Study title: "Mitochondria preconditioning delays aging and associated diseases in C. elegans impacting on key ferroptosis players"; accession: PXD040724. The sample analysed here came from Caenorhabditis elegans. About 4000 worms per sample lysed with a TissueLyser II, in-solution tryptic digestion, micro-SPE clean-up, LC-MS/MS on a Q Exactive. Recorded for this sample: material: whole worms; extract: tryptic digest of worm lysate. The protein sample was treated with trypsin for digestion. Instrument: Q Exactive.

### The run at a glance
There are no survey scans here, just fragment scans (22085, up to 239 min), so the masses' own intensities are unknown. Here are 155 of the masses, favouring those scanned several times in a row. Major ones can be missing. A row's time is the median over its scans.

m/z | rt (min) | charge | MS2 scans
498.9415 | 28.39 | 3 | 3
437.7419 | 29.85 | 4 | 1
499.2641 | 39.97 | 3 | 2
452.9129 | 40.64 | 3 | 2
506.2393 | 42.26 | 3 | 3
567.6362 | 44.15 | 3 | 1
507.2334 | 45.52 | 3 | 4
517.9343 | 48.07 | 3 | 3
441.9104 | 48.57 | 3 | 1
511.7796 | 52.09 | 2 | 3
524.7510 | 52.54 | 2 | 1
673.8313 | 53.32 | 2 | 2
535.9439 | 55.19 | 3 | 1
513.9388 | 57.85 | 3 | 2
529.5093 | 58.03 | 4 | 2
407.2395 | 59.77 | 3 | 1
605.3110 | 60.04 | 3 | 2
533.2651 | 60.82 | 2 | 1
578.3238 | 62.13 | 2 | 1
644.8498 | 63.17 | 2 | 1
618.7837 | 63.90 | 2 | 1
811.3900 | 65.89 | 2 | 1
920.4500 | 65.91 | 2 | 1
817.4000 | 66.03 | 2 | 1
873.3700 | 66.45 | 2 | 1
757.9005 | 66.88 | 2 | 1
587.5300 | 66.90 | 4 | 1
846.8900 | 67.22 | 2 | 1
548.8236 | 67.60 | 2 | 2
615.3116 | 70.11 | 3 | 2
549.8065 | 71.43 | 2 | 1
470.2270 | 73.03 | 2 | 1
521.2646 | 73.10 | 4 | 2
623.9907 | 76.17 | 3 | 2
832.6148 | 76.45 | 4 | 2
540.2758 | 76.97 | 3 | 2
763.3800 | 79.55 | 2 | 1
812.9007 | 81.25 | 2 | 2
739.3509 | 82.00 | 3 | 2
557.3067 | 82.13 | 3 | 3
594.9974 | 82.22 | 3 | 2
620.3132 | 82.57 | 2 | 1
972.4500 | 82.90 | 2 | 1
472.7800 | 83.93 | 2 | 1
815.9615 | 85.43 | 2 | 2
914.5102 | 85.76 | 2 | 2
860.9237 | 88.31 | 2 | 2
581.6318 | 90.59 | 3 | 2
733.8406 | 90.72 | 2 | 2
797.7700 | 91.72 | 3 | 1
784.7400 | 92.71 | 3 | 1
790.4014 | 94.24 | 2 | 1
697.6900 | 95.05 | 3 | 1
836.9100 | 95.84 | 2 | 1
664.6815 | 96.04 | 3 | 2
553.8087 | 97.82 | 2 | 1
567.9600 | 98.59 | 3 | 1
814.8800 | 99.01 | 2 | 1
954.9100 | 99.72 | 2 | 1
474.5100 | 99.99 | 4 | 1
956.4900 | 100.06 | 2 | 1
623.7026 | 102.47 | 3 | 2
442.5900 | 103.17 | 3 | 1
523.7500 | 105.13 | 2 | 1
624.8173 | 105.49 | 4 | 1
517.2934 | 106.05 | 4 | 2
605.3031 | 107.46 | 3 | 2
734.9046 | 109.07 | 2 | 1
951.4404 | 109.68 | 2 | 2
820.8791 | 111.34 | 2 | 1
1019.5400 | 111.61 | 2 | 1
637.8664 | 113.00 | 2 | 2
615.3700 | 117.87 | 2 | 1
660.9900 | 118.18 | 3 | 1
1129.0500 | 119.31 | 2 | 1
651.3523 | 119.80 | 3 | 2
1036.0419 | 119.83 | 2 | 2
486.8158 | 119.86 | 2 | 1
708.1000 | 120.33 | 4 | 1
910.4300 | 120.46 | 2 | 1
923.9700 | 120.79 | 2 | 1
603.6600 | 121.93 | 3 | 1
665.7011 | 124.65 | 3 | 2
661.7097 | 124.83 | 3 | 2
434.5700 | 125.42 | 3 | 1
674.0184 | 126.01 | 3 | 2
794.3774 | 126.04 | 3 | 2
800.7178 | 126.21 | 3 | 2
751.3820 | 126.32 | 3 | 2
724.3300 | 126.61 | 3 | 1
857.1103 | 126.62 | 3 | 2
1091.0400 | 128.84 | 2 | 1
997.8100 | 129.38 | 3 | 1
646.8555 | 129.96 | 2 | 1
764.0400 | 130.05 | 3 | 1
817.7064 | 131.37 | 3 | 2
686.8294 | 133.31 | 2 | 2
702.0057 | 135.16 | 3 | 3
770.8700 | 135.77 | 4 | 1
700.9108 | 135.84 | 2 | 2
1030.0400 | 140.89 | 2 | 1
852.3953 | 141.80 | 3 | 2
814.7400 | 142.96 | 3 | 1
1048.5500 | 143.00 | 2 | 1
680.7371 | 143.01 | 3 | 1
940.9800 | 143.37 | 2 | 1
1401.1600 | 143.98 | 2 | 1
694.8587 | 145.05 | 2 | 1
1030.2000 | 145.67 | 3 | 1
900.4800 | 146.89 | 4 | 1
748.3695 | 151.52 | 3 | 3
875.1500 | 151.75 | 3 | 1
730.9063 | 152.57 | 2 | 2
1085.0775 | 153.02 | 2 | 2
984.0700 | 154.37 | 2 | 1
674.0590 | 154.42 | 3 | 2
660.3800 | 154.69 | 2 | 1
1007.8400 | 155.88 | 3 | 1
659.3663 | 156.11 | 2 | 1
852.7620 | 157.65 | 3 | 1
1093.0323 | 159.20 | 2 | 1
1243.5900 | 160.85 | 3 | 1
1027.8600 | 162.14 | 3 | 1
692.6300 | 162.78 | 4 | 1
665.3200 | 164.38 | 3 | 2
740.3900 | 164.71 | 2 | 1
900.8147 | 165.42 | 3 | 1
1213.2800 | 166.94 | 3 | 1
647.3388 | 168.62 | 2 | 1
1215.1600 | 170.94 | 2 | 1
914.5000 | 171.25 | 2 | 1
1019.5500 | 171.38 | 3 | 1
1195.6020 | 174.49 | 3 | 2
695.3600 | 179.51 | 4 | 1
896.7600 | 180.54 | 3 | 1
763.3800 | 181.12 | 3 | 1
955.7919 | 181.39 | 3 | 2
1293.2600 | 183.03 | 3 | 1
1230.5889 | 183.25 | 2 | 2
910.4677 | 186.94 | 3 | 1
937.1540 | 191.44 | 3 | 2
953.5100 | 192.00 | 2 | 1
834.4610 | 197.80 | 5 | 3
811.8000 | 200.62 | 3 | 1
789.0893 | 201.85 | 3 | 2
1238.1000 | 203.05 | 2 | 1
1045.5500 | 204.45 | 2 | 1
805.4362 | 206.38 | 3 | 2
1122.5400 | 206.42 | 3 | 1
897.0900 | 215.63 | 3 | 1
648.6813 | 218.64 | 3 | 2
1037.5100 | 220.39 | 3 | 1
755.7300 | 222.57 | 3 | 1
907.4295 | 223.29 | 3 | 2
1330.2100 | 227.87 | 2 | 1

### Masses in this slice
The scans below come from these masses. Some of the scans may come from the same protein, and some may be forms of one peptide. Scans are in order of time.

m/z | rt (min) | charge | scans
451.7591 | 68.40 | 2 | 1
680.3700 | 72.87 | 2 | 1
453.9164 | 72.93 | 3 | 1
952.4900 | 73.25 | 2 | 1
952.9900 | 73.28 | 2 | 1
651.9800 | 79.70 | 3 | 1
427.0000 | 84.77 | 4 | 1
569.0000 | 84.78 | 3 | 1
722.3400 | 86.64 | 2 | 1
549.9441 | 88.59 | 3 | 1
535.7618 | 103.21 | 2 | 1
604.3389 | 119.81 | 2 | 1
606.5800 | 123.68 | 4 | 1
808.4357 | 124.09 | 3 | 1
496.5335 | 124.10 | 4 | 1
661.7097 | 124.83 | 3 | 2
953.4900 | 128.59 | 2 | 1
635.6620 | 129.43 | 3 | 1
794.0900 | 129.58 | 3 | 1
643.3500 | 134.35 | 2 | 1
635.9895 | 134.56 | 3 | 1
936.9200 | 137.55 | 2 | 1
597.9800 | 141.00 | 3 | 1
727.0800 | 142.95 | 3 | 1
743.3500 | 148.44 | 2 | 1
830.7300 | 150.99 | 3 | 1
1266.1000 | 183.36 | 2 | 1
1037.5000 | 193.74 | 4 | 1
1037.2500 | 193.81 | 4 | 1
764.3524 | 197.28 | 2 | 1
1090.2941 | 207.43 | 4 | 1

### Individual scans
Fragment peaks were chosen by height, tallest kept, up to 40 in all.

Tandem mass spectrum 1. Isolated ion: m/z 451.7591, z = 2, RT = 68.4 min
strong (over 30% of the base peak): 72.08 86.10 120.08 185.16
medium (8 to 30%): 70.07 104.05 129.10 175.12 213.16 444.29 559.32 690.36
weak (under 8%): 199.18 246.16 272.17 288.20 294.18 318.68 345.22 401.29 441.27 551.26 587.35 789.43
What each peak is: 175.12 -> y1+ +R, 246.16 -> y2+ +A, 345.22 -> y3+ +V, 444.29 -> y4+ +V, 559.32 -> y5+ +D, 690.36 -> y6+ +M, 789.43 -> y7+ +V, 213.16 -> b2+ +LV, 185.16 -> a2+, 72.08 -> imm V, 86.10 -> imm L/I, 104.05 -> imm M
Best hit: LVMDVVAR
ID confidence: almost certain
Competing matches: n/a
Protein: Guanine nucleotide-binding protein G(o) subunit alpha (goa-1, P51875)

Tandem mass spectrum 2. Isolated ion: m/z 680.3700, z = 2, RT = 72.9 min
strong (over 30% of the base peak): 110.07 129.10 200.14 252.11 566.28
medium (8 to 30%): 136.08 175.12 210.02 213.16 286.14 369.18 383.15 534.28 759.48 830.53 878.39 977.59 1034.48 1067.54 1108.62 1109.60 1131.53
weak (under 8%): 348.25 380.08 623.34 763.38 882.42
What each peak is: 175.12 -> y1+ +R, 759.48 -> y6+, 830.53 -> y7+ +A, 977.59 -> y8+ +F, 1108.62 -> y9+ +M, 623.34 -> y10++ +H, 252.11 -> b3+ +GGH, 383.15 -> b4+ +M, 110.07 -> imm H
Best hit: GGHMFAPLKVFR
ID confidence: almost certain
Competing matches: n/a
Protein: Large ribosomal subunit protein uL4 (rpl-4, O02056)

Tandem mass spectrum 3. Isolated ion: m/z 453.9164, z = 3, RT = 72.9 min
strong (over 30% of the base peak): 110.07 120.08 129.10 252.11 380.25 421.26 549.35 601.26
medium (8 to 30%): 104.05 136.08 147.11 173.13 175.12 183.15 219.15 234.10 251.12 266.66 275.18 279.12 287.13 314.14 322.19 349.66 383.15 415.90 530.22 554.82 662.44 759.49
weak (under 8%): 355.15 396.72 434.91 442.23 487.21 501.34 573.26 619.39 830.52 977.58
The same neutral mass as scan 2, at another charge and at about the same time. Recurring here: that scan's b3+, b4+, y1+, y6+, y7+ and y8+.
What each peak is: 175.12 -> y1+ +R, 322.19 -> y2+ +F, 421.26 -> y3+ +V, 549.35 -> y4+ +K, 275.18 -> y4++, 662.44 -> y5+ +L, 759.49 -> y6+ +P, 380.25 -> y6++, 830.52 -> y7+ +A, 977.58 -> y8+ +F, 554.82 -> y9++ +M, 415.90 -> y10+++ +H, 434.91 -> y11+++ +G, 252.11 -> b3+ +GGH, 383.15 -> b4+ +M, 530.22 -> b5+ +F, 601.26 -> b6+ +A, 349.66 -> b7++ +P, 266.66 -> y4-NH3++, 234.10 -> b3-H2O+, 355.15 -> a4+, 573.26 -> a6+, 251.12 -> int MF-CO, 279.12 -> int MF, 487.21 -> int HMFA, 104.05 -> imm M, 110.07 -> imm H, 120.08 -> imm F
Best hit: GGHMFAPLKVFR
ID confidence: almost certain
Competing matches: n/a
Protein: Large ribosomal subunit protein uL4 (rpl-4, O02056)

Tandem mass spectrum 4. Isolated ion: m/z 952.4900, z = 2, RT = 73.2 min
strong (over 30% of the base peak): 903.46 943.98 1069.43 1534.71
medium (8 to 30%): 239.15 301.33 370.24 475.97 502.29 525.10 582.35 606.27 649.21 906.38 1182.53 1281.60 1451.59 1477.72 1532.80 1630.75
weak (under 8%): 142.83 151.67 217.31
What each peak is: 606.27 -> y5+, 906.38 -> y8+ +GQD, 1069.43 -> y9+ +Y, 1182.53 -> y10+ +I, 1281.60 -> y11+ +V, 1477.72 -> y13+ +PV, 1534.71 -> y14+ +G, 370.24 -> b3+ +QKL, 239.15 -> b2-H2O+, 943.98 -> precursor-NH3++
Best hit: QKLGPVVIYGQDAEC[+57.0215]AR
ID confidence: highly likely
Competing matches: n/a
Protein: Large ribosomal subunit protein uL4 (rpl-4, O02056)

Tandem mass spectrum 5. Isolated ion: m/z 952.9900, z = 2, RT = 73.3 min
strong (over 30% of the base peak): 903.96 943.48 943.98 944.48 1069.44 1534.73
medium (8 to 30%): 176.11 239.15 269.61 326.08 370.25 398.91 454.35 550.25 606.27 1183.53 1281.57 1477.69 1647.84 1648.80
What each peak is: 606.27 -> y5+, 1069.44 -> y9+, 1281.57 -> y11+ +VI, 1477.69 -> y13+ +PV, 1534.73 -> y14+ +G, 1647.84 -> y15+ +L, 370.25 -> b3+ +QKL, 239.15 -> b2-H2O+, 943.48 -> precursor-H2O++, 943.98 -> precursor-NH3++, 944.48 -> precursor-NH3++ 13C
Best hit: QKLGPVVIYGQDAEC[+57.0215]AR as its M+1 isotope
ID confidence: highly likely
Competing matches: n/a
Protein: Large ribosomal subunit protein uL4 (rpl-4, O02056)

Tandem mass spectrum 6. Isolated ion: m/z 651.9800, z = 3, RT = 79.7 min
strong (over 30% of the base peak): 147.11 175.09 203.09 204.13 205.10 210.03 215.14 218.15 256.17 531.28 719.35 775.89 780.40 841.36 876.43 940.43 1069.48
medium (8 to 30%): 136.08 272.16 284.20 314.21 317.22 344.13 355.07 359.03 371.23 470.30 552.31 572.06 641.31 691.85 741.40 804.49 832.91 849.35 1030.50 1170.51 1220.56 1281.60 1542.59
What each peak is: 147.11 -> y1+ +K, 218.15 -> y2+ +A, 1281.60 -> y12+, 641.31 -> y12++, 719.35 -> y14++ +GV, 775.89 -> y15++ +L, 832.91 -> y16++ +N, 876.43 -> y17++ +S, 203.09 -> b2+ +AM, 175.09 -> a2+
Best hit: AMSNLGVSFGSADREVDAK
ID confidence: highly likely
Competing matches: n/a
Protein: Guanine nucleotide-binding protein G(o) subunit alpha (goa-1, P51875)

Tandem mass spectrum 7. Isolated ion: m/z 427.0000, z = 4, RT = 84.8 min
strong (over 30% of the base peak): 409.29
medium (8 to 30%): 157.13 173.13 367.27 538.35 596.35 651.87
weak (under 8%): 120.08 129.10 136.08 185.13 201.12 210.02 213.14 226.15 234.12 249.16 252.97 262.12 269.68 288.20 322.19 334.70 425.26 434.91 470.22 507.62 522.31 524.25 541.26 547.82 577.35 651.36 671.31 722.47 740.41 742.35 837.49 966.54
What each peak is: 288.20 -> y2+ +LR, 425.26 -> y3+ +H, 213.14 -> y3++, 538.35 -> y4+ +L, 269.68 -> y4++, 722.47 -> y6+ +AL, 837.49 -> y7+ +D, 966.54 -> y8+ +E, 547.82 -> y9++ +K, 596.35 -> y10++ +P, 185.13 -> b2+ +AI, 651.87 -> y11-NH3++, 157.13 -> a2+, 470.22 -> int PKED, 541.26 -> int PKEDA
Best hit: AISIQPKEDALLHLR as its M+1 isotope
ID confidence: highly likely
Competing matches: n/a
Protein: TPR_REGION domain-containing protein (rmd-2, Q8MQB5)

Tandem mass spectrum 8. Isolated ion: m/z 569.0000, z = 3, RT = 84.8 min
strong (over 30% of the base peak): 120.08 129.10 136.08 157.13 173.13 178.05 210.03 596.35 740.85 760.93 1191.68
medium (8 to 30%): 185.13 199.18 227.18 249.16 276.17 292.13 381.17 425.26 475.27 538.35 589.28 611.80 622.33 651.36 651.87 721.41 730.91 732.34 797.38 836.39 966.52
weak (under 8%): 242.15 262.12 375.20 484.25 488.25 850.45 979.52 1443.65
What each peak is: 425.26 -> y3+ +HLR, 538.35 -> y4+ +L, 966.52 -> y8+, 1191.68 -> y10+ +PK, 596.35 -> y10++, 185.13 -> b2+ +AI, 475.27 -> y8-NH3++, 651.36 -> y11-H2O++, 651.87 -> y11-NH3++, 157.13 -> a2+
Best hit: AISIQPKEDALLHLR as its M+1 isotope
ID confidence: about even
Competing matches: AISIQ[+0.9840]PKEDALLHLR, less likely
Either deamidation, or the instrument picked a heavier isotope.
Protein: TPR_REGION domain-containing protein (rmd-2, Q8MQB5), if the peptide is right

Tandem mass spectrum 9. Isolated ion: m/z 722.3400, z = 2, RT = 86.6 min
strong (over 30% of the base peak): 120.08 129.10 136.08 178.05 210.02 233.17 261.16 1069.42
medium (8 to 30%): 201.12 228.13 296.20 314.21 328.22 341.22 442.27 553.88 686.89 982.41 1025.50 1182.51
What each peak is: 982.41 -> y8+, 1069.42 -> y9+ +S, 1182.51 -> y10+ +I, 261.16 -> b2+ +FI, 233.17 -> a2+, 201.12 -> int IS, 296.20 -> int IIS-H2O, 314.21 -> int IIS, 120.08 -> imm F
Best hit: FIISNSMDC[+57.0215]TVR as its M+1 isotope
ID confidence: more likely than not
Competing matches: n/a
Protein: U5 small nuclear ribonucleoprotein 40 kDa protein (snrp-40.1, Q19211), if the peptide is right

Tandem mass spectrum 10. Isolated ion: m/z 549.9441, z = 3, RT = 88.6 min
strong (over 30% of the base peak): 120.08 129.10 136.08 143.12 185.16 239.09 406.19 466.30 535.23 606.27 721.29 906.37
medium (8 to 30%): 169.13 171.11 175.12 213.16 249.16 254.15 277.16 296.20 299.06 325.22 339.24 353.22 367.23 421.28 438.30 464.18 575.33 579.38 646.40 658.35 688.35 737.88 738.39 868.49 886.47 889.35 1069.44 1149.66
Against scan 4, this peptide measures about 256.15 Da lighter. Recurring here: scan 4's y5+, y8+ and y9+.
What each peak is: 175.12 -> y1+ +R, 406.19 -> y3+ +C[+57.0215]A, 535.23 -> y4+ +E, 606.27 -> y5+ +A, 721.29 -> y6+ +D, 906.37 -> y8+ +GQ, 1069.44 -> y9+ +Y, 171.11 -> b2+ +LG, 367.23 -> b4+ +PV, 466.30 -> b5+ +V, 579.38 -> b6+ +I, 889.35 -> y8-NH3+, 143.12 -> a2+, 339.24 -> a4+, 185.16 -> int VI-CO, 213.16 -> int VI, 249.16 -> int IY-CO, 254.15 -> int GPV, 277.16 -> int IY, 296.20 -> int PVV, 353.22 -> int GPVV, 464.18 -> int YGQD, 136.08 -> imm Y
Best hit: LGPVVIYGQDAEC[+57.0215]AR
ID confidence: almost certain
Competing matches: n/a
Protein: Large ribosomal subunit protein uL4 (rpl-4, O02056)

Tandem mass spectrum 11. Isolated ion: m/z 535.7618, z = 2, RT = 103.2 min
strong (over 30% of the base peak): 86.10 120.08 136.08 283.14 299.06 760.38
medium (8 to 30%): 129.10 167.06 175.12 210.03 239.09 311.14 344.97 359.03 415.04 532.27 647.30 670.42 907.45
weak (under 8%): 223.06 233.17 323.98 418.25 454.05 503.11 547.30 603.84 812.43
What each peak is: 175.12 -> y1+ +R, 532.27 -> y4+ +DLE, 647.30 -> y5+ +D, 760.38 -> y6+ +L, 907.45 -> y7+ +F, 311.14 -> b2+ +YF, 283.14 -> a2+, 86.10 -> imm L/I, 120.08 -> imm F, 136.08 -> imm Y
Best hit: YFLDDLER
ID confidence: almost certain
Competing matches: n/a
Protein: Guanine nucleotide-binding protein G(o) subunit alpha (goa-1, P51875)

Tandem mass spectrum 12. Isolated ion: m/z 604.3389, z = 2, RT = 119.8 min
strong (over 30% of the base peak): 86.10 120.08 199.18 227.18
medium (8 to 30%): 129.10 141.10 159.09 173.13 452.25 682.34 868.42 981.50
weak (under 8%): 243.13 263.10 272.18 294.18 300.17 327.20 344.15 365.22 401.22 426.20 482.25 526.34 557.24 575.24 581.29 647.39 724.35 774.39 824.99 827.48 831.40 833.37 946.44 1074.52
What each peak is: 294.18 -> y2+ +FK, 365.22 -> y3+ +A, 452.25 -> y4+ +S, 581.29 -> y5+ +E, 682.34 -> y6+ +T, 868.42 -> y7+ +W, 981.50 -> y8+ +I, 227.18 -> b2+ +LI, 526.34 -> b4+ +IW, 129.10 -> y1-H2O+, 426.20 -> y7-NH3++, 482.25 -> y8-H2O++, 199.18 -> a2+, 272.18 -> int IW-CO, 300.17 -> int IW, 401.22 -> int IWT, 86.10 -> imm L/I, 120.08 -> imm F, 159.09 -> imm W
Best hit: LIIWTESAFK
ID confidence: almost certain
Competing matches: n/a
Protein: Large ribosomal subunit protein uL4 (rpl-4, O02056)

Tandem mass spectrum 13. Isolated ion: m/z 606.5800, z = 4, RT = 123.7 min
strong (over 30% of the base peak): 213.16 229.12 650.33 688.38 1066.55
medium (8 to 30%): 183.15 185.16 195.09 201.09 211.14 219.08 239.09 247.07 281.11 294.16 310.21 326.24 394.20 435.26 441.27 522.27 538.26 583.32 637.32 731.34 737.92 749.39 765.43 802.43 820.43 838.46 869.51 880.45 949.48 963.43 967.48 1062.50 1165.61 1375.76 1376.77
What each peak is: 538.26 -> y4+, 637.32 -> y5+ +V, 880.45 -> y7+ +DK, 967.48 -> y8+ +S, 1066.55 -> y9+ +V, 1165.61 -> y10+ +V, 583.32 -> y10++, 1375.76 -> y12+ +PL, 688.38 -> y12++, 737.92 -> y13++ +V, 802.43 -> y14++ +E, 195.09 -> b2+ +GH, 294.16 -> b3+ +V, 522.27 -> b5+ +ID, 650.33 -> b6+ +Q, 749.39 -> b7+ +V, 820.43 -> b8+ +A, 949.48 -> b9+ +E, 183.15 -> int PL-CO, 185.16 -> int VI-CO, 201.09 -> int AE, 211.14 -> int PL, 213.16 -> int VI, 229.12 -> int ID, 310.21 -> int VPL, 1376.77 -> y12+ 13C
Best hit: GHVIDQVAEVPLVVSDKVESFR
ID confidence: almost certain
Competing matches: n/a
Protein: Large ribosomal subunit protein uL4 (rpl-4, O02056)

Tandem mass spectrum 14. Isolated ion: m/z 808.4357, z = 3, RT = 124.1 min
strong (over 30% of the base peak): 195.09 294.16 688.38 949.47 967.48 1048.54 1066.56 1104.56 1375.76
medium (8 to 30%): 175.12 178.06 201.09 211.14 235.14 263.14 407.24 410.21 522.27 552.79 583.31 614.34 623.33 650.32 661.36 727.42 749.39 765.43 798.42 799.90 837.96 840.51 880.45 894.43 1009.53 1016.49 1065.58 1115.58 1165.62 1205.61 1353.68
The same neutral mass as scan 13, in a different charge state and at about the same time. The peaks in common include scan 13's b9+, y7+, y8+, y9+, y10+, y10++, y12+ and y12++.
What each peak is: 175.12 -> y1+ +R, 765.43 -> y6+, 880.45 -> y7+ +D, 967.48 -> y8+ +S, 1066.56 -> y9+ +V, 1165.62 -> y10+ +V, 583.31 -> y10++, 1375.76 -> y12+ +PL, 688.38 -> y12++, 837.96 -> y15++ +AEV, 1065.58 -> y19++, 195.09 -> b2+ +GH, 294.16 -> b3+ +V, 407.24 -> b4+ +I, 522.27 -> b5+ +D, 650.32 -> b6+ +Q, 749.39 -> b7+ +V, 949.47 -> b9+ +AE, 1048.54 -> b10+ +V, 201.09 -> int AE, 211.14 -> int PL
Best hit: GHVIDQVAEVPLVVSDKVESFR
ID confidence: almost certain
Competing matches: n/a
Protein: Large ribosomal subunit protein uL4 (rpl-4, O02056)

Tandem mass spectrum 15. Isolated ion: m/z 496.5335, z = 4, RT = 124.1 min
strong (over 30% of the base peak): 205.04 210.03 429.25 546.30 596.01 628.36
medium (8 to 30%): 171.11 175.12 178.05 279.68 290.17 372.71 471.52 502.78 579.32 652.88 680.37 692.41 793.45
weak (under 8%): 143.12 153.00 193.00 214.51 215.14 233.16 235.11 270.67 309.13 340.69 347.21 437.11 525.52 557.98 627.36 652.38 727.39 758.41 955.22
What each peak is: 175.12 -> y1+ +R, 279.68 -> y4++ +QVR, 372.71 -> y6++ +AD, 429.25 -> y7++ +I, 502.78 -> y8++ +F, 546.30 -> y9++ +S, 652.38 -> y11++ +LV, 557.98 -> y14+++ +RPD, 680.37 -> b6+, 340.69 -> b6++, 793.45 -> b7+ +L, 727.39 -> y6-NH3+, 171.11 -> a2+, 235.11 -> int SF, 579.32 -> int PIRPD, 692.41 -> int PIRPDL
Best hit: TPIRPDLVSFIADQVRR
ID confidence: almost certain
Competing matches: n/a
Protein: Large ribosomal subunit protein uL4 (rpl-4, O02056)

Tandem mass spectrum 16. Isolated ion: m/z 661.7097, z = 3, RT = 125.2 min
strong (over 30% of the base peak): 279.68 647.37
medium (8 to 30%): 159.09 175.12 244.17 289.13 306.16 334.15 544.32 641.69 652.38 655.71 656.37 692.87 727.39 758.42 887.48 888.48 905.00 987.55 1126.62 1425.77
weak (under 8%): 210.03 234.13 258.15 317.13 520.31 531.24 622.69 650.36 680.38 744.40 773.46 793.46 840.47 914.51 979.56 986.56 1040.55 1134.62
The same neutral mass as scan 15, in a different charge state. Recurring here: that scan's b6+, b7+, y1+, y4++ and y11++.
What each peak is: 175.12 -> y1+ +R, 279.68 -> y4++ +QVR, 744.40 -> y6+ +AD, 652.38 -> y11++, 758.42 -> y13++ +PD, 680.38 -> b6+, 793.46 -> b7+ +L, 979.56 -> b9+ +VS, 1126.62 -> b10+ +F, 1425.77 -> b13+ +IAD, 905.00 -> b16++ +QVR, 727.39 -> y6-NH3+, 840.47 -> y7-NH3+, 986.56 -> y8-H2O+, 647.37 -> b12-NH3++, 655.71 -> precursor-H2O+++
Best hit: TPIRPDLVSFIADQVRR
ID confidence: almost certain
Competing matches: n/a
Protein: Large ribosomal subunit protein uL4 (rpl-4, O02056)

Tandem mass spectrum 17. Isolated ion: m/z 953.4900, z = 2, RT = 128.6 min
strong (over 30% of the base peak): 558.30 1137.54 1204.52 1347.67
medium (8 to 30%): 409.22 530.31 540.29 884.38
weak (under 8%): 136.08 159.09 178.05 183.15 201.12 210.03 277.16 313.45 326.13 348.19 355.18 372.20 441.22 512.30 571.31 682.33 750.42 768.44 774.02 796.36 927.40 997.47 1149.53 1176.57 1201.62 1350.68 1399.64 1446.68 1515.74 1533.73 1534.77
What each peak is: 409.22 -> y3+ +FSR, 796.36 -> y7+, 927.40 -> y8+ +M, 1137.54 -> y10+ +PI, 1347.67 -> y12+ +PL, 372.20 -> b3+ +KGW, 558.30 -> b5+ +SV, 768.44 -> b7+ +PL, 355.18 -> b3-NH3+, 441.22 -> b4-H2O+, 540.29 -> b5-H2O+, 530.31 -> a5+, 159.09 -> imm W
Best hit: KGWSVPLPIMANSDFSR as its M+1 isotope
ID confidence: highly likely
Competing matches: n/a
Protein: Large ribosomal subunit protein uL4 (rpl-4, O02056)

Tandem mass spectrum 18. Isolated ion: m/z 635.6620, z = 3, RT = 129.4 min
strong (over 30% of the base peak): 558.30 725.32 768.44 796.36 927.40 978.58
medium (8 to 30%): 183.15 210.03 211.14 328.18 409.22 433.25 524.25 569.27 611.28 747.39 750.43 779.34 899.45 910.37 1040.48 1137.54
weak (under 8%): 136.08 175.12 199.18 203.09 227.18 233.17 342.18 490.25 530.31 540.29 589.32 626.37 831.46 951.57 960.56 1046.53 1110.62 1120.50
What each peak is: 175.12 -> y1+ +R, 409.22 -> y3+ +FS, 524.25 -> y4+ +D, 611.28 -> y5+ +S, 725.32 -> y6+ +N, 796.36 -> y7+ +A, 927.40 -> y8+ +M, 1040.48 -> y9+ +I, 1137.54 -> y10+ +P, 569.27 -> y10++, 558.30 -> b5+, 328.18 -> b6++ +P, 768.44 -> b7+ +L, 433.25 -> b8++ +P, 978.58 -> b9+ +I, 910.37 -> y8-NH3+, 1120.50 -> y10-NH3+, 540.29 -> b5-H2O+, 750.43 -> b7-H2O+, 960.56 -> b9-H2O+, 530.31 -> a5+, 183.15 -> int PL-CO, 203.09 -> int MA, 211.14 -> int PL, 342.18 -> int PIM
Best hit: KGWSVPLPIMANSDFSR
ID confidence: almost certain
Competing matches: n/a
Protein: Large ribosomal subunit protein uL4 (rpl-4, O02056)

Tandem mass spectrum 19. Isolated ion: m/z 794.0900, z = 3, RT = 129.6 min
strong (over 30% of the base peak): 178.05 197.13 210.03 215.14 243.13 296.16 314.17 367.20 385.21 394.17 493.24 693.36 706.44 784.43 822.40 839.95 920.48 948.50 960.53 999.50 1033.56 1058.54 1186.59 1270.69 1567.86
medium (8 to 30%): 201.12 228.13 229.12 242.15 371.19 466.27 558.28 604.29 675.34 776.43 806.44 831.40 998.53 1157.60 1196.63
What each peak is: none made
Best hit: unknown

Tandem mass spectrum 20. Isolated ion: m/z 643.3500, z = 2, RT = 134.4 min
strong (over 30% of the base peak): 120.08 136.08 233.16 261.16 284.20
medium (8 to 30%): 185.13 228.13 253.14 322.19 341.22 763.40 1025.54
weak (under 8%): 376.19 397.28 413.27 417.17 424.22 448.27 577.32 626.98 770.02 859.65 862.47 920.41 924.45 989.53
What each peak is: 448.27 -> y4+, 577.32 -> y5+ +E, 763.40 -> y6+ +W, 862.47 -> y7+ +V, 1025.54 -> y8+ +Y, 261.16 -> b2+ +FL, 424.22 -> b3+ +Y, 233.16 -> a2+, 120.08 -> imm F, 136.08 -> imm Y
Best hit: FLYVWETLSK
ID confidence: highly likely
Competing matches: n/a
Protein: U5 small nuclear ribonucleoprotein 40 kDa protein (snrp-40.1, Q19211)

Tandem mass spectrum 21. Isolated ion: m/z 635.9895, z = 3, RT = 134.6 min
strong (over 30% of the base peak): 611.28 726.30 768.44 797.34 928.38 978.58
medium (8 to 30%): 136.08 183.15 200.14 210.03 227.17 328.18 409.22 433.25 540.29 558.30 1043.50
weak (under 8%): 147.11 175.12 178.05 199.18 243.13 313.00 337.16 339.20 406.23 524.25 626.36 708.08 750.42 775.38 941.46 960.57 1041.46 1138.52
Relative to scan 18, the neutral mass is about 0.98 Da heavier. Recurring here: scan 18's b6++, b7+, b8++, b9+, y1+, y3+, y4+ and y5+. Shifted by that mass: scan 18's y6+ to 726.30, y7+ to 797.34, y8+ to 928.38, y9+ to 1041.46, y10+ to 1138.52.
What each peak is: 175.12 -> y1+ +R, 409.22 -> y3+ +FS, 524.25 -> y4+ +D, 611.28 -> y5+ +S, 726.30 -> y6+ +N[+0.9840], 797.34 -> y7+ +A, 928.38 -> y8+ +M, 1041.46 -> y9+ +I, 1138.52 -> y10+ +P, 558.30 -> b5+, 328.18 -> b6++ +P, 768.44 -> b7+ +L, 433.25 -> b8++ +P, 978.58 -> b9+ +I, 540.29 -> b5-H2O+, 750.42 -> b7-H2O+, 960.57 -> b9-H2O+
Best hit: KGWSVPLPIMAN[+0.9840]SDFSR
ID confidence: almost certain
Competing matches: n/a
Protein: Large ribosomal subunit protein uL4 (rpl-4, O02056)

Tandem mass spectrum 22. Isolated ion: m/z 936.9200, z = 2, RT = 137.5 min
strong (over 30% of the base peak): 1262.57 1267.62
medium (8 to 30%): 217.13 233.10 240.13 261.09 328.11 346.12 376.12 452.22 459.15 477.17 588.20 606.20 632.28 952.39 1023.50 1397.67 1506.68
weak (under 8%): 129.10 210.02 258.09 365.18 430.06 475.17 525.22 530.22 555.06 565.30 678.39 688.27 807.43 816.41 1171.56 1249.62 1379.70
What each peak is: 365.18 -> y3+ +SMK, 452.22 -> y4+ +S, 565.30 -> y5+ +L, 678.39 -> y6+ +L, 807.43 -> y7+ +E, 1023.50 -> y9+ +SE, 1267.62 -> y11+ +PF, 261.09 -> b2+ +ME, 376.12 -> b3+ +D, 477.17 -> b4+ +T, 606.20 -> b5+ +E, 129.10 -> y1-H2O+, 1249.62 -> y11-H2O+, 459.15 -> b4-H2O+, 588.20 -> b5-H2O+, 233.10 -> a2+, 328.11 -> int EDT-H2O, 346.12 -> int EDT, 475.17 -> int EDTE
Best hit: MEDTEPFSEELLSSMK
ID confidence: almost certain
Competing matches: n/a
Protein: Guanine nucleotide-binding protein G(o) subunit alpha (goa-1, P51875)

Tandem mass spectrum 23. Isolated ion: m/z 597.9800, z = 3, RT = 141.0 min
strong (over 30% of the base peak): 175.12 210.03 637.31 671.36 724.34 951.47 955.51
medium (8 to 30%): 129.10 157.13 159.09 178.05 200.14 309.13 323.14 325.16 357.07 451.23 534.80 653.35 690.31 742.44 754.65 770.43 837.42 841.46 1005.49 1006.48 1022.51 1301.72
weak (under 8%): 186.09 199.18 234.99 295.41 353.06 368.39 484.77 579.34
What each peak is: 175.12 -> y1+ +R, 451.23 -> y3+ +FE, 637.31 -> y4+ +W, 724.34 -> y5+ +S, 837.42 -> y6+ +L, 951.47 -> y7+ +N, 1022.51 -> y8+ +A, 671.36 -> b6+, 770.43 -> b7+ +V, 841.46 -> b8+ +A, 955.51 -> b9+ +N, 534.80 -> b10++ +L, 1005.49 -> y8-NH3+, 653.35 -> b6-H2O+, 742.44 -> a7+, 186.09 -> int AN, 159.09 -> imm W
Best hit: GRWALSVANLSWFER
ID confidence: almost certain
Competing matches: n/a
Protein: TPR_REGION domain-containing protein (rmd-2, Q8MQB5)

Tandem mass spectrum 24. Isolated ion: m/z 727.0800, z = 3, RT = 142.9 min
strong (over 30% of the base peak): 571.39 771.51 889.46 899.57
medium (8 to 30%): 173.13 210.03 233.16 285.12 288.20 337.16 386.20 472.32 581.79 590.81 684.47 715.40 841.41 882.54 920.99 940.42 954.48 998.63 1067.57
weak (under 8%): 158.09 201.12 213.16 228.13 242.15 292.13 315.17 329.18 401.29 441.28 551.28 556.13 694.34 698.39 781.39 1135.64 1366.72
What each peak is: 288.20 -> y2+ +LR, 401.29 -> y3+ +I, 472.32 -> y4+ +A, 571.39 -> y5+ +V, 684.47 -> y6+ +L, 771.51 -> y7+ +S, 899.57 -> y8+ +Q, 998.63 -> y9+ +V, 292.13 -> b2+ +QY, 590.81 -> b10++, 158.09 -> y1-NH3+, 882.54 -> y8-NH3+, 441.28 -> y8-H2O++, 698.39 -> b6-NH3+, 581.79 -> b10-H2O++, 173.13 -> int TV-CO, 201.12 -> int TV, 213.16 -> int LV, 228.13 -> int VQ, 315.17 -> int NTV, 329.18 -> int TVQ
Best hit: QYKPVVYSNTVQSLVAILR as its M+1 isotope
ID confidence: highly likely
Competing matches: n/a
Protein: Guanine nucleotide-binding protein G(o) subunit alpha (goa-1, P51875)

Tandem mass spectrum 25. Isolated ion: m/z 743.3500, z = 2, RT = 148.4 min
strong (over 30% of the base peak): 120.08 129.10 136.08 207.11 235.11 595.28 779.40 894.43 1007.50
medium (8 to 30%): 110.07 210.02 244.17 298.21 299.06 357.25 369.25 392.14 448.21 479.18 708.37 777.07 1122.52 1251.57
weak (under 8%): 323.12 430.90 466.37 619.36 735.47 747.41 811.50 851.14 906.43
What each peak is: 448.21 -> y4+, 595.28 -> y5+ +F, 708.37 -> y6+ +L, 779.40 -> y7+ +A, 894.43 -> y8+ +D, 1007.50 -> y9+ +L, 1122.52 -> y10+ +D, 1251.57 -> y11+ +E, 235.11 -> b2+ +SF, 479.18 -> b4+ +ED, 207.11 -> a2+, 392.14 -> int FED, 120.08 -> imm F
Best hit: SFEDLDALFGTDR
ID confidence: almost certain
Competing matches: n/a
Protein: TPR_REGION domain-containing protein (rmd-2, Q8MQB5)

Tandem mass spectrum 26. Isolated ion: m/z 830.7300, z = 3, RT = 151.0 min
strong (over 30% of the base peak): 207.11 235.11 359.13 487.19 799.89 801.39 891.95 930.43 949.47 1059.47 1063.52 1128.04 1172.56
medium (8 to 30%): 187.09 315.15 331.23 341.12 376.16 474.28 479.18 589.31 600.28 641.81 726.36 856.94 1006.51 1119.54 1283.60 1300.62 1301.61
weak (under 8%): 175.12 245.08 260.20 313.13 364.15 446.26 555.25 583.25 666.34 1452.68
What each peak is: 260.20 -> y2+ +LK, 331.23 -> y3+ +A, 446.26 -> y4+ +D, 666.34 -> y6+ +GY, 726.36 -> y13++, 799.89 -> y14++ +F, 891.95 -> y16++ +AL, 949.47 -> y17++ +D, 1063.52 -> y19++ +DL, 1128.04 -> y20++ +E, 801.39 -> y21+++ +F, 235.11 -> b2+ +SF, 364.15 -> b3+ +E, 479.18 -> b4+ +D, 1119.54 -> y20-NH3++, 207.11 -> a2+, 245.08 -> int ED
Best hit: SFEDLDALFGTDRVQEGYDALK as its M+1 isotope
ID confidence: almost certain
Competing matches: n/a
Protein: TPR_REGION domain-containing protein (rmd-2, Q8MQB5)

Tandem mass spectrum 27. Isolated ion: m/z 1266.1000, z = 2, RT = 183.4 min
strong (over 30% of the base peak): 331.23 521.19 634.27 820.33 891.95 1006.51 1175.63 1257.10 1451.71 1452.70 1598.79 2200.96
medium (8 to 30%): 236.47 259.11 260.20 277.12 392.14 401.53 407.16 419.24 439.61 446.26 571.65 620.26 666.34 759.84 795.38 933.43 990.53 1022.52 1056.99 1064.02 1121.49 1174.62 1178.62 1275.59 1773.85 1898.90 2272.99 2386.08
What each peak is: 260.20 -> y2+ +LK, 331.23 -> y3+ +A, 446.26 -> y4+ +D, 666.34 -> y6+ +GY, 795.38 -> y7+ +E, 1022.52 -> y9+ +VQ, 1178.62 -> y10+ +R, 1451.71 -> y13+ +GTD, 1598.79 -> y14+ +F, 891.95 -> y16++ +AL, 277.12 -> b2+ +[+42.0106]-SF, 521.19 -> b4+ +ED, 634.27 -> b5+ +L, 820.33 -> b7+ +DA, 933.43 -> b8+ +L, 2200.96 -> b19+, 259.11 -> b2-H2O+, 1257.10 -> precursor-H2O++, 392.14 -> int FED, 407.16 -> int GYDA
Best hit: [+42.0106]-SFEDLDALFGTDRVQEGYDALK
ID confidence: almost certain
Competing matches: n/a
Protein: TPR_REGION domain-containing protein (rmd-2, Q8MQB5)

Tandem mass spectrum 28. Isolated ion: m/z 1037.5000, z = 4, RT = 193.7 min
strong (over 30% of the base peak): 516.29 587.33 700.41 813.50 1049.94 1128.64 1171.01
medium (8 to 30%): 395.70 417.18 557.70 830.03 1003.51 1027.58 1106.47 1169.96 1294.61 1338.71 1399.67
What each peak is: 516.29 -> y4+, 587.33 -> y5+ +A, 700.41 -> y6+ +I, 813.50 -> y7+ +I, 1027.58 -> y9+ +DV, 1128.64 -> y10+ +T, 1049.94 -> b18++, 1106.47 -> b19++ +I
Best hit: SANKEIYC[+57.0215]HMTC[+57.0215]ATDTTNIQFVFDAVTDVIIANNLR as its M+1 isotope
ID confidence: about even
Competing matches: n/a
Protein: Guanine nucleotide-binding protein G(o) subunit alpha (goa-1, P51875), if the peptide is right

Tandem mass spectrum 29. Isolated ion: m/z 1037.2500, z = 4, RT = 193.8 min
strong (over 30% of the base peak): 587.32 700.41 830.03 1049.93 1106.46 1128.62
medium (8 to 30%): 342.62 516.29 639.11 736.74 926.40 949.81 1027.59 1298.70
What each peak is: 516.29 -> y4+, 587.32 -> y5+ +A, 700.41 -> y6+ +I, 1027.59 -> y9+ +DVI, 1049.93 -> b18++
Best hit: SANKEIYC[+57.0215]HMTC[+57.0215]ATDTTNIQFVFDAVTDVIIANNLR
ID confidence: about even
Competing matches: n/a
Protein: Guanine nucleotide-binding protein G(o) subunit alpha (goa-1, P51875), if the peptide is right

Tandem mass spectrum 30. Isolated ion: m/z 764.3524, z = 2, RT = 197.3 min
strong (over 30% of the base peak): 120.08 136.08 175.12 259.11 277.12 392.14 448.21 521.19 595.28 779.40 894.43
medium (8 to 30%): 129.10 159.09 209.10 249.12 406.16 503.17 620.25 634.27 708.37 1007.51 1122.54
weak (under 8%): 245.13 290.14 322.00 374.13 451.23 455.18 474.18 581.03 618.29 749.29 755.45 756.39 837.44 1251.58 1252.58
Against scan 25, the neutral mass is about 42.00 Da heavier. Recurring here: that scan's y4+, y5+, y6+, y7+, y8+, y9+, y10+ and y11+. Shifted by that mass: that scan's b2+ to 277.12, b4+ to 521.19.
What each peak is: 175.12 -> y1+ +R, 290.14 -> y2+ +D, 448.21 -> y4+ +GT, 595.28 -> y5+ +F, 708.37 -> y6+ +L, 779.40 -> y7+ +A, 894.43 -> y8+ +D, 1007.51 -> y9+ +L, 1122.54 -> y10+ +D, 1251.58 -> y11+ +E, 277.12 -> b2+ +[+42.0106]-SF, 406.16 -> b3+ +E, 521.19 -> b4+ +D, 634.27 -> b5+ +L, 749.29 -> b6+ +D, 259.11 -> b2-H2O+, 503.17 -> b4-H2O+, 249.12 -> a2+, 374.13 -> int FED-H2O, 392.14 -> int FED, 120.08 -> imm F, 1252.58 -> y11+ 13C
Best hit: [+42.0106]-SFEDLDALFGTDR
ID confidence: almost certain
Competing matches: n/a
Protein: TPR_REGION domain-containing protein (rmd-2, Q8MQB5)

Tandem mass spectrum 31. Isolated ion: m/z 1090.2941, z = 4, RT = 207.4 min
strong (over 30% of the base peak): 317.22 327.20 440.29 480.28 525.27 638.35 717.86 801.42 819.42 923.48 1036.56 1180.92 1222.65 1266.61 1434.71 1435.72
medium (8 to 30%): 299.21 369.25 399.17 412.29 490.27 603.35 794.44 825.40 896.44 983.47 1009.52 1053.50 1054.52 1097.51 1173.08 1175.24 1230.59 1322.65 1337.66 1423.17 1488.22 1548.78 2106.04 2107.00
What each peak is: 317.22 -> y3+ +LGK, 480.28 -> y4+ +Y, 794.44 -> y7+ +NTV, 923.48 -> y8+ +E, 1036.56 -> y9+ +I, 1222.65 -> y10+ +W, 1337.66 -> y11+ +D, 1434.71 -> y12+ +P, 717.86 -> y12++, 1548.78 -> y13+ +N, 1173.08 -> y20++, 1230.59 -> y21++ +D, 1322.65 -> y23++ +IA, 327.20 -> b4+, 440.29 -> b5+ +L, 603.35 -> b6+ +Y, 819.42 -> b8+ +SE, 299.21 -> y3-H2O+, 801.42 -> b8-H2O+, 412.29 -> a5+, 369.25 -> int AALL, 399.17 -> int PDW, 1435.72 -> y12+ 13C
Best hit: AAALLYSEPPTATVEEAIADFQAAHEINPDWIENTVYLGK
ID confidence: highly likely
Competing matches: n/a
Protein: TPR_REGION domain-containing protein (rmd-2, Q8MQB5)

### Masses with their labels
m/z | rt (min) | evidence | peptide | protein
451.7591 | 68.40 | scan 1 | LVMDVVAR | goa-1
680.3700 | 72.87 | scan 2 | GGHMFAPLKVFR | rpl-4
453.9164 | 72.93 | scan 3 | GGHMFAPLKVFR | rpl-4
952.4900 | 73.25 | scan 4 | QKLGPVVIYGQDAEC[+57.0215]AR | rpl-4
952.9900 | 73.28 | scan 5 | QKLGPVVIYGQDAEC[+57.0215]AR as its M+1 isotope | rpl-4
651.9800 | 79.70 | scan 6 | AMSNLGVSFGSADREVDAK | goa-1
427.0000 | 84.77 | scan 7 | AISIQPKEDALLHLR as its M+1 isotope | rmd-2
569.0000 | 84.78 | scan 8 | AISIQPKEDALLHLR as its M+1 isotope (uncertain) | rmd-2, if the peptide is right
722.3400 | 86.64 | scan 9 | FIISNSMDC[+57.0215]TVR as its M+1 isotope (uncertain) | snrp-40.1, if the peptide is right
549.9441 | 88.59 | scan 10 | LGPVVIYGQDAEC[+57.0215]AR | rpl-4
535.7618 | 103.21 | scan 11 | YFLDDLER | goa-1
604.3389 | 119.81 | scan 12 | LIIWTESAFK | rpl-4
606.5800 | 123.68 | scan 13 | GHVIDQVAEVPLVVSDKVESFR | rpl-4
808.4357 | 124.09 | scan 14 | GHVIDQVAEVPLVVSDKVESFR | rpl-4
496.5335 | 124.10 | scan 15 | TPIRPDLVSFIADQVRR | rpl-4
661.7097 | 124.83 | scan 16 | TPIRPDLVSFIADQVRR | rpl-4
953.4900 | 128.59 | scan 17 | KGWSVPLPIMANSDFSR as its M+1 isotope | rpl-4
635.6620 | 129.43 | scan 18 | KGWSVPLPIMANSDFSR | rpl-4
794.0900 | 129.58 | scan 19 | no label | -
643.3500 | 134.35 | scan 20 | FLYVWETLSK | snrp-40.1
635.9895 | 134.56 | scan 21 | KGWSVPLPIMAN[+0.9840]SDFSR | rpl-4
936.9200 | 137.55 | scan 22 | MEDTEPFSEELLSSMK | goa-1
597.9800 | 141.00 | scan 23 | GRWALSVANLSWFER | rmd-2
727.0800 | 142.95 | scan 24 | QYKPVVYSNTVQSLVAILR as its M+1 isotope | goa-1
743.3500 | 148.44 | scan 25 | SFEDLDALFGTDR | rmd-2
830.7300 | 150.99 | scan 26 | SFEDLDALFGTDRVQEGYDALK as its M+1 isotope | rmd-2
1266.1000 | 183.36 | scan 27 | [+42.0106]-SFEDLDALFGTDRVQEGYDALK | rmd-2
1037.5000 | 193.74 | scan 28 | SANKEIYC[+57.0215]HMTC[+57.0215]ATDTTNIQFVFDAVTDVIIANNLR as its M+1 isotope (uncertain) | goa-1, if the peptide is right
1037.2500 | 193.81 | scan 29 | SANKEIYC[+57.0215]HMTC[+57.0215]ATDTTNIQFVFDAVTDVIIANNLR (uncertain) | goa-1, if the peptide is right
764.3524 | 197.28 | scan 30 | [+42.0106]-SFEDLDALFGTDR | rmd-2
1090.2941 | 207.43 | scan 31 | AAALLYSEPPTATVEEAIADFQAAHEINPDWIENTVYLGK | rmd-2

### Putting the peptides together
- Scans 1, 6, 11, 22 and 24: 5 peptides of Guanine nucleotide-binding protein G(o) subunit alpha (goa-1, P51875). These scans cover residues 68-129 and 155-162 of its 354 residues. Scans 28 and 29 may belong here too.
- Scans 2, 3, 4, 5, 10, 12, 13, 14, 15, 16, 17, 18 and 21: 7 peptides of Large ribosomal subunit protein uL4 (rpl-4, O02056). These scans cover residues 29-45, 97-108, 140-161, 202-218, 248-257 and 275-291 of its 345 residues.
- Scans 7, 23, 25, 26, 27, 30 and 31: 5 peptides of TPR_REGION domain-containing protein (rmd-2, Q8MQB5). These scans cover residues 155-176, 266-295 and 297-336 of its 378 residues. Scan 8 may belong here too.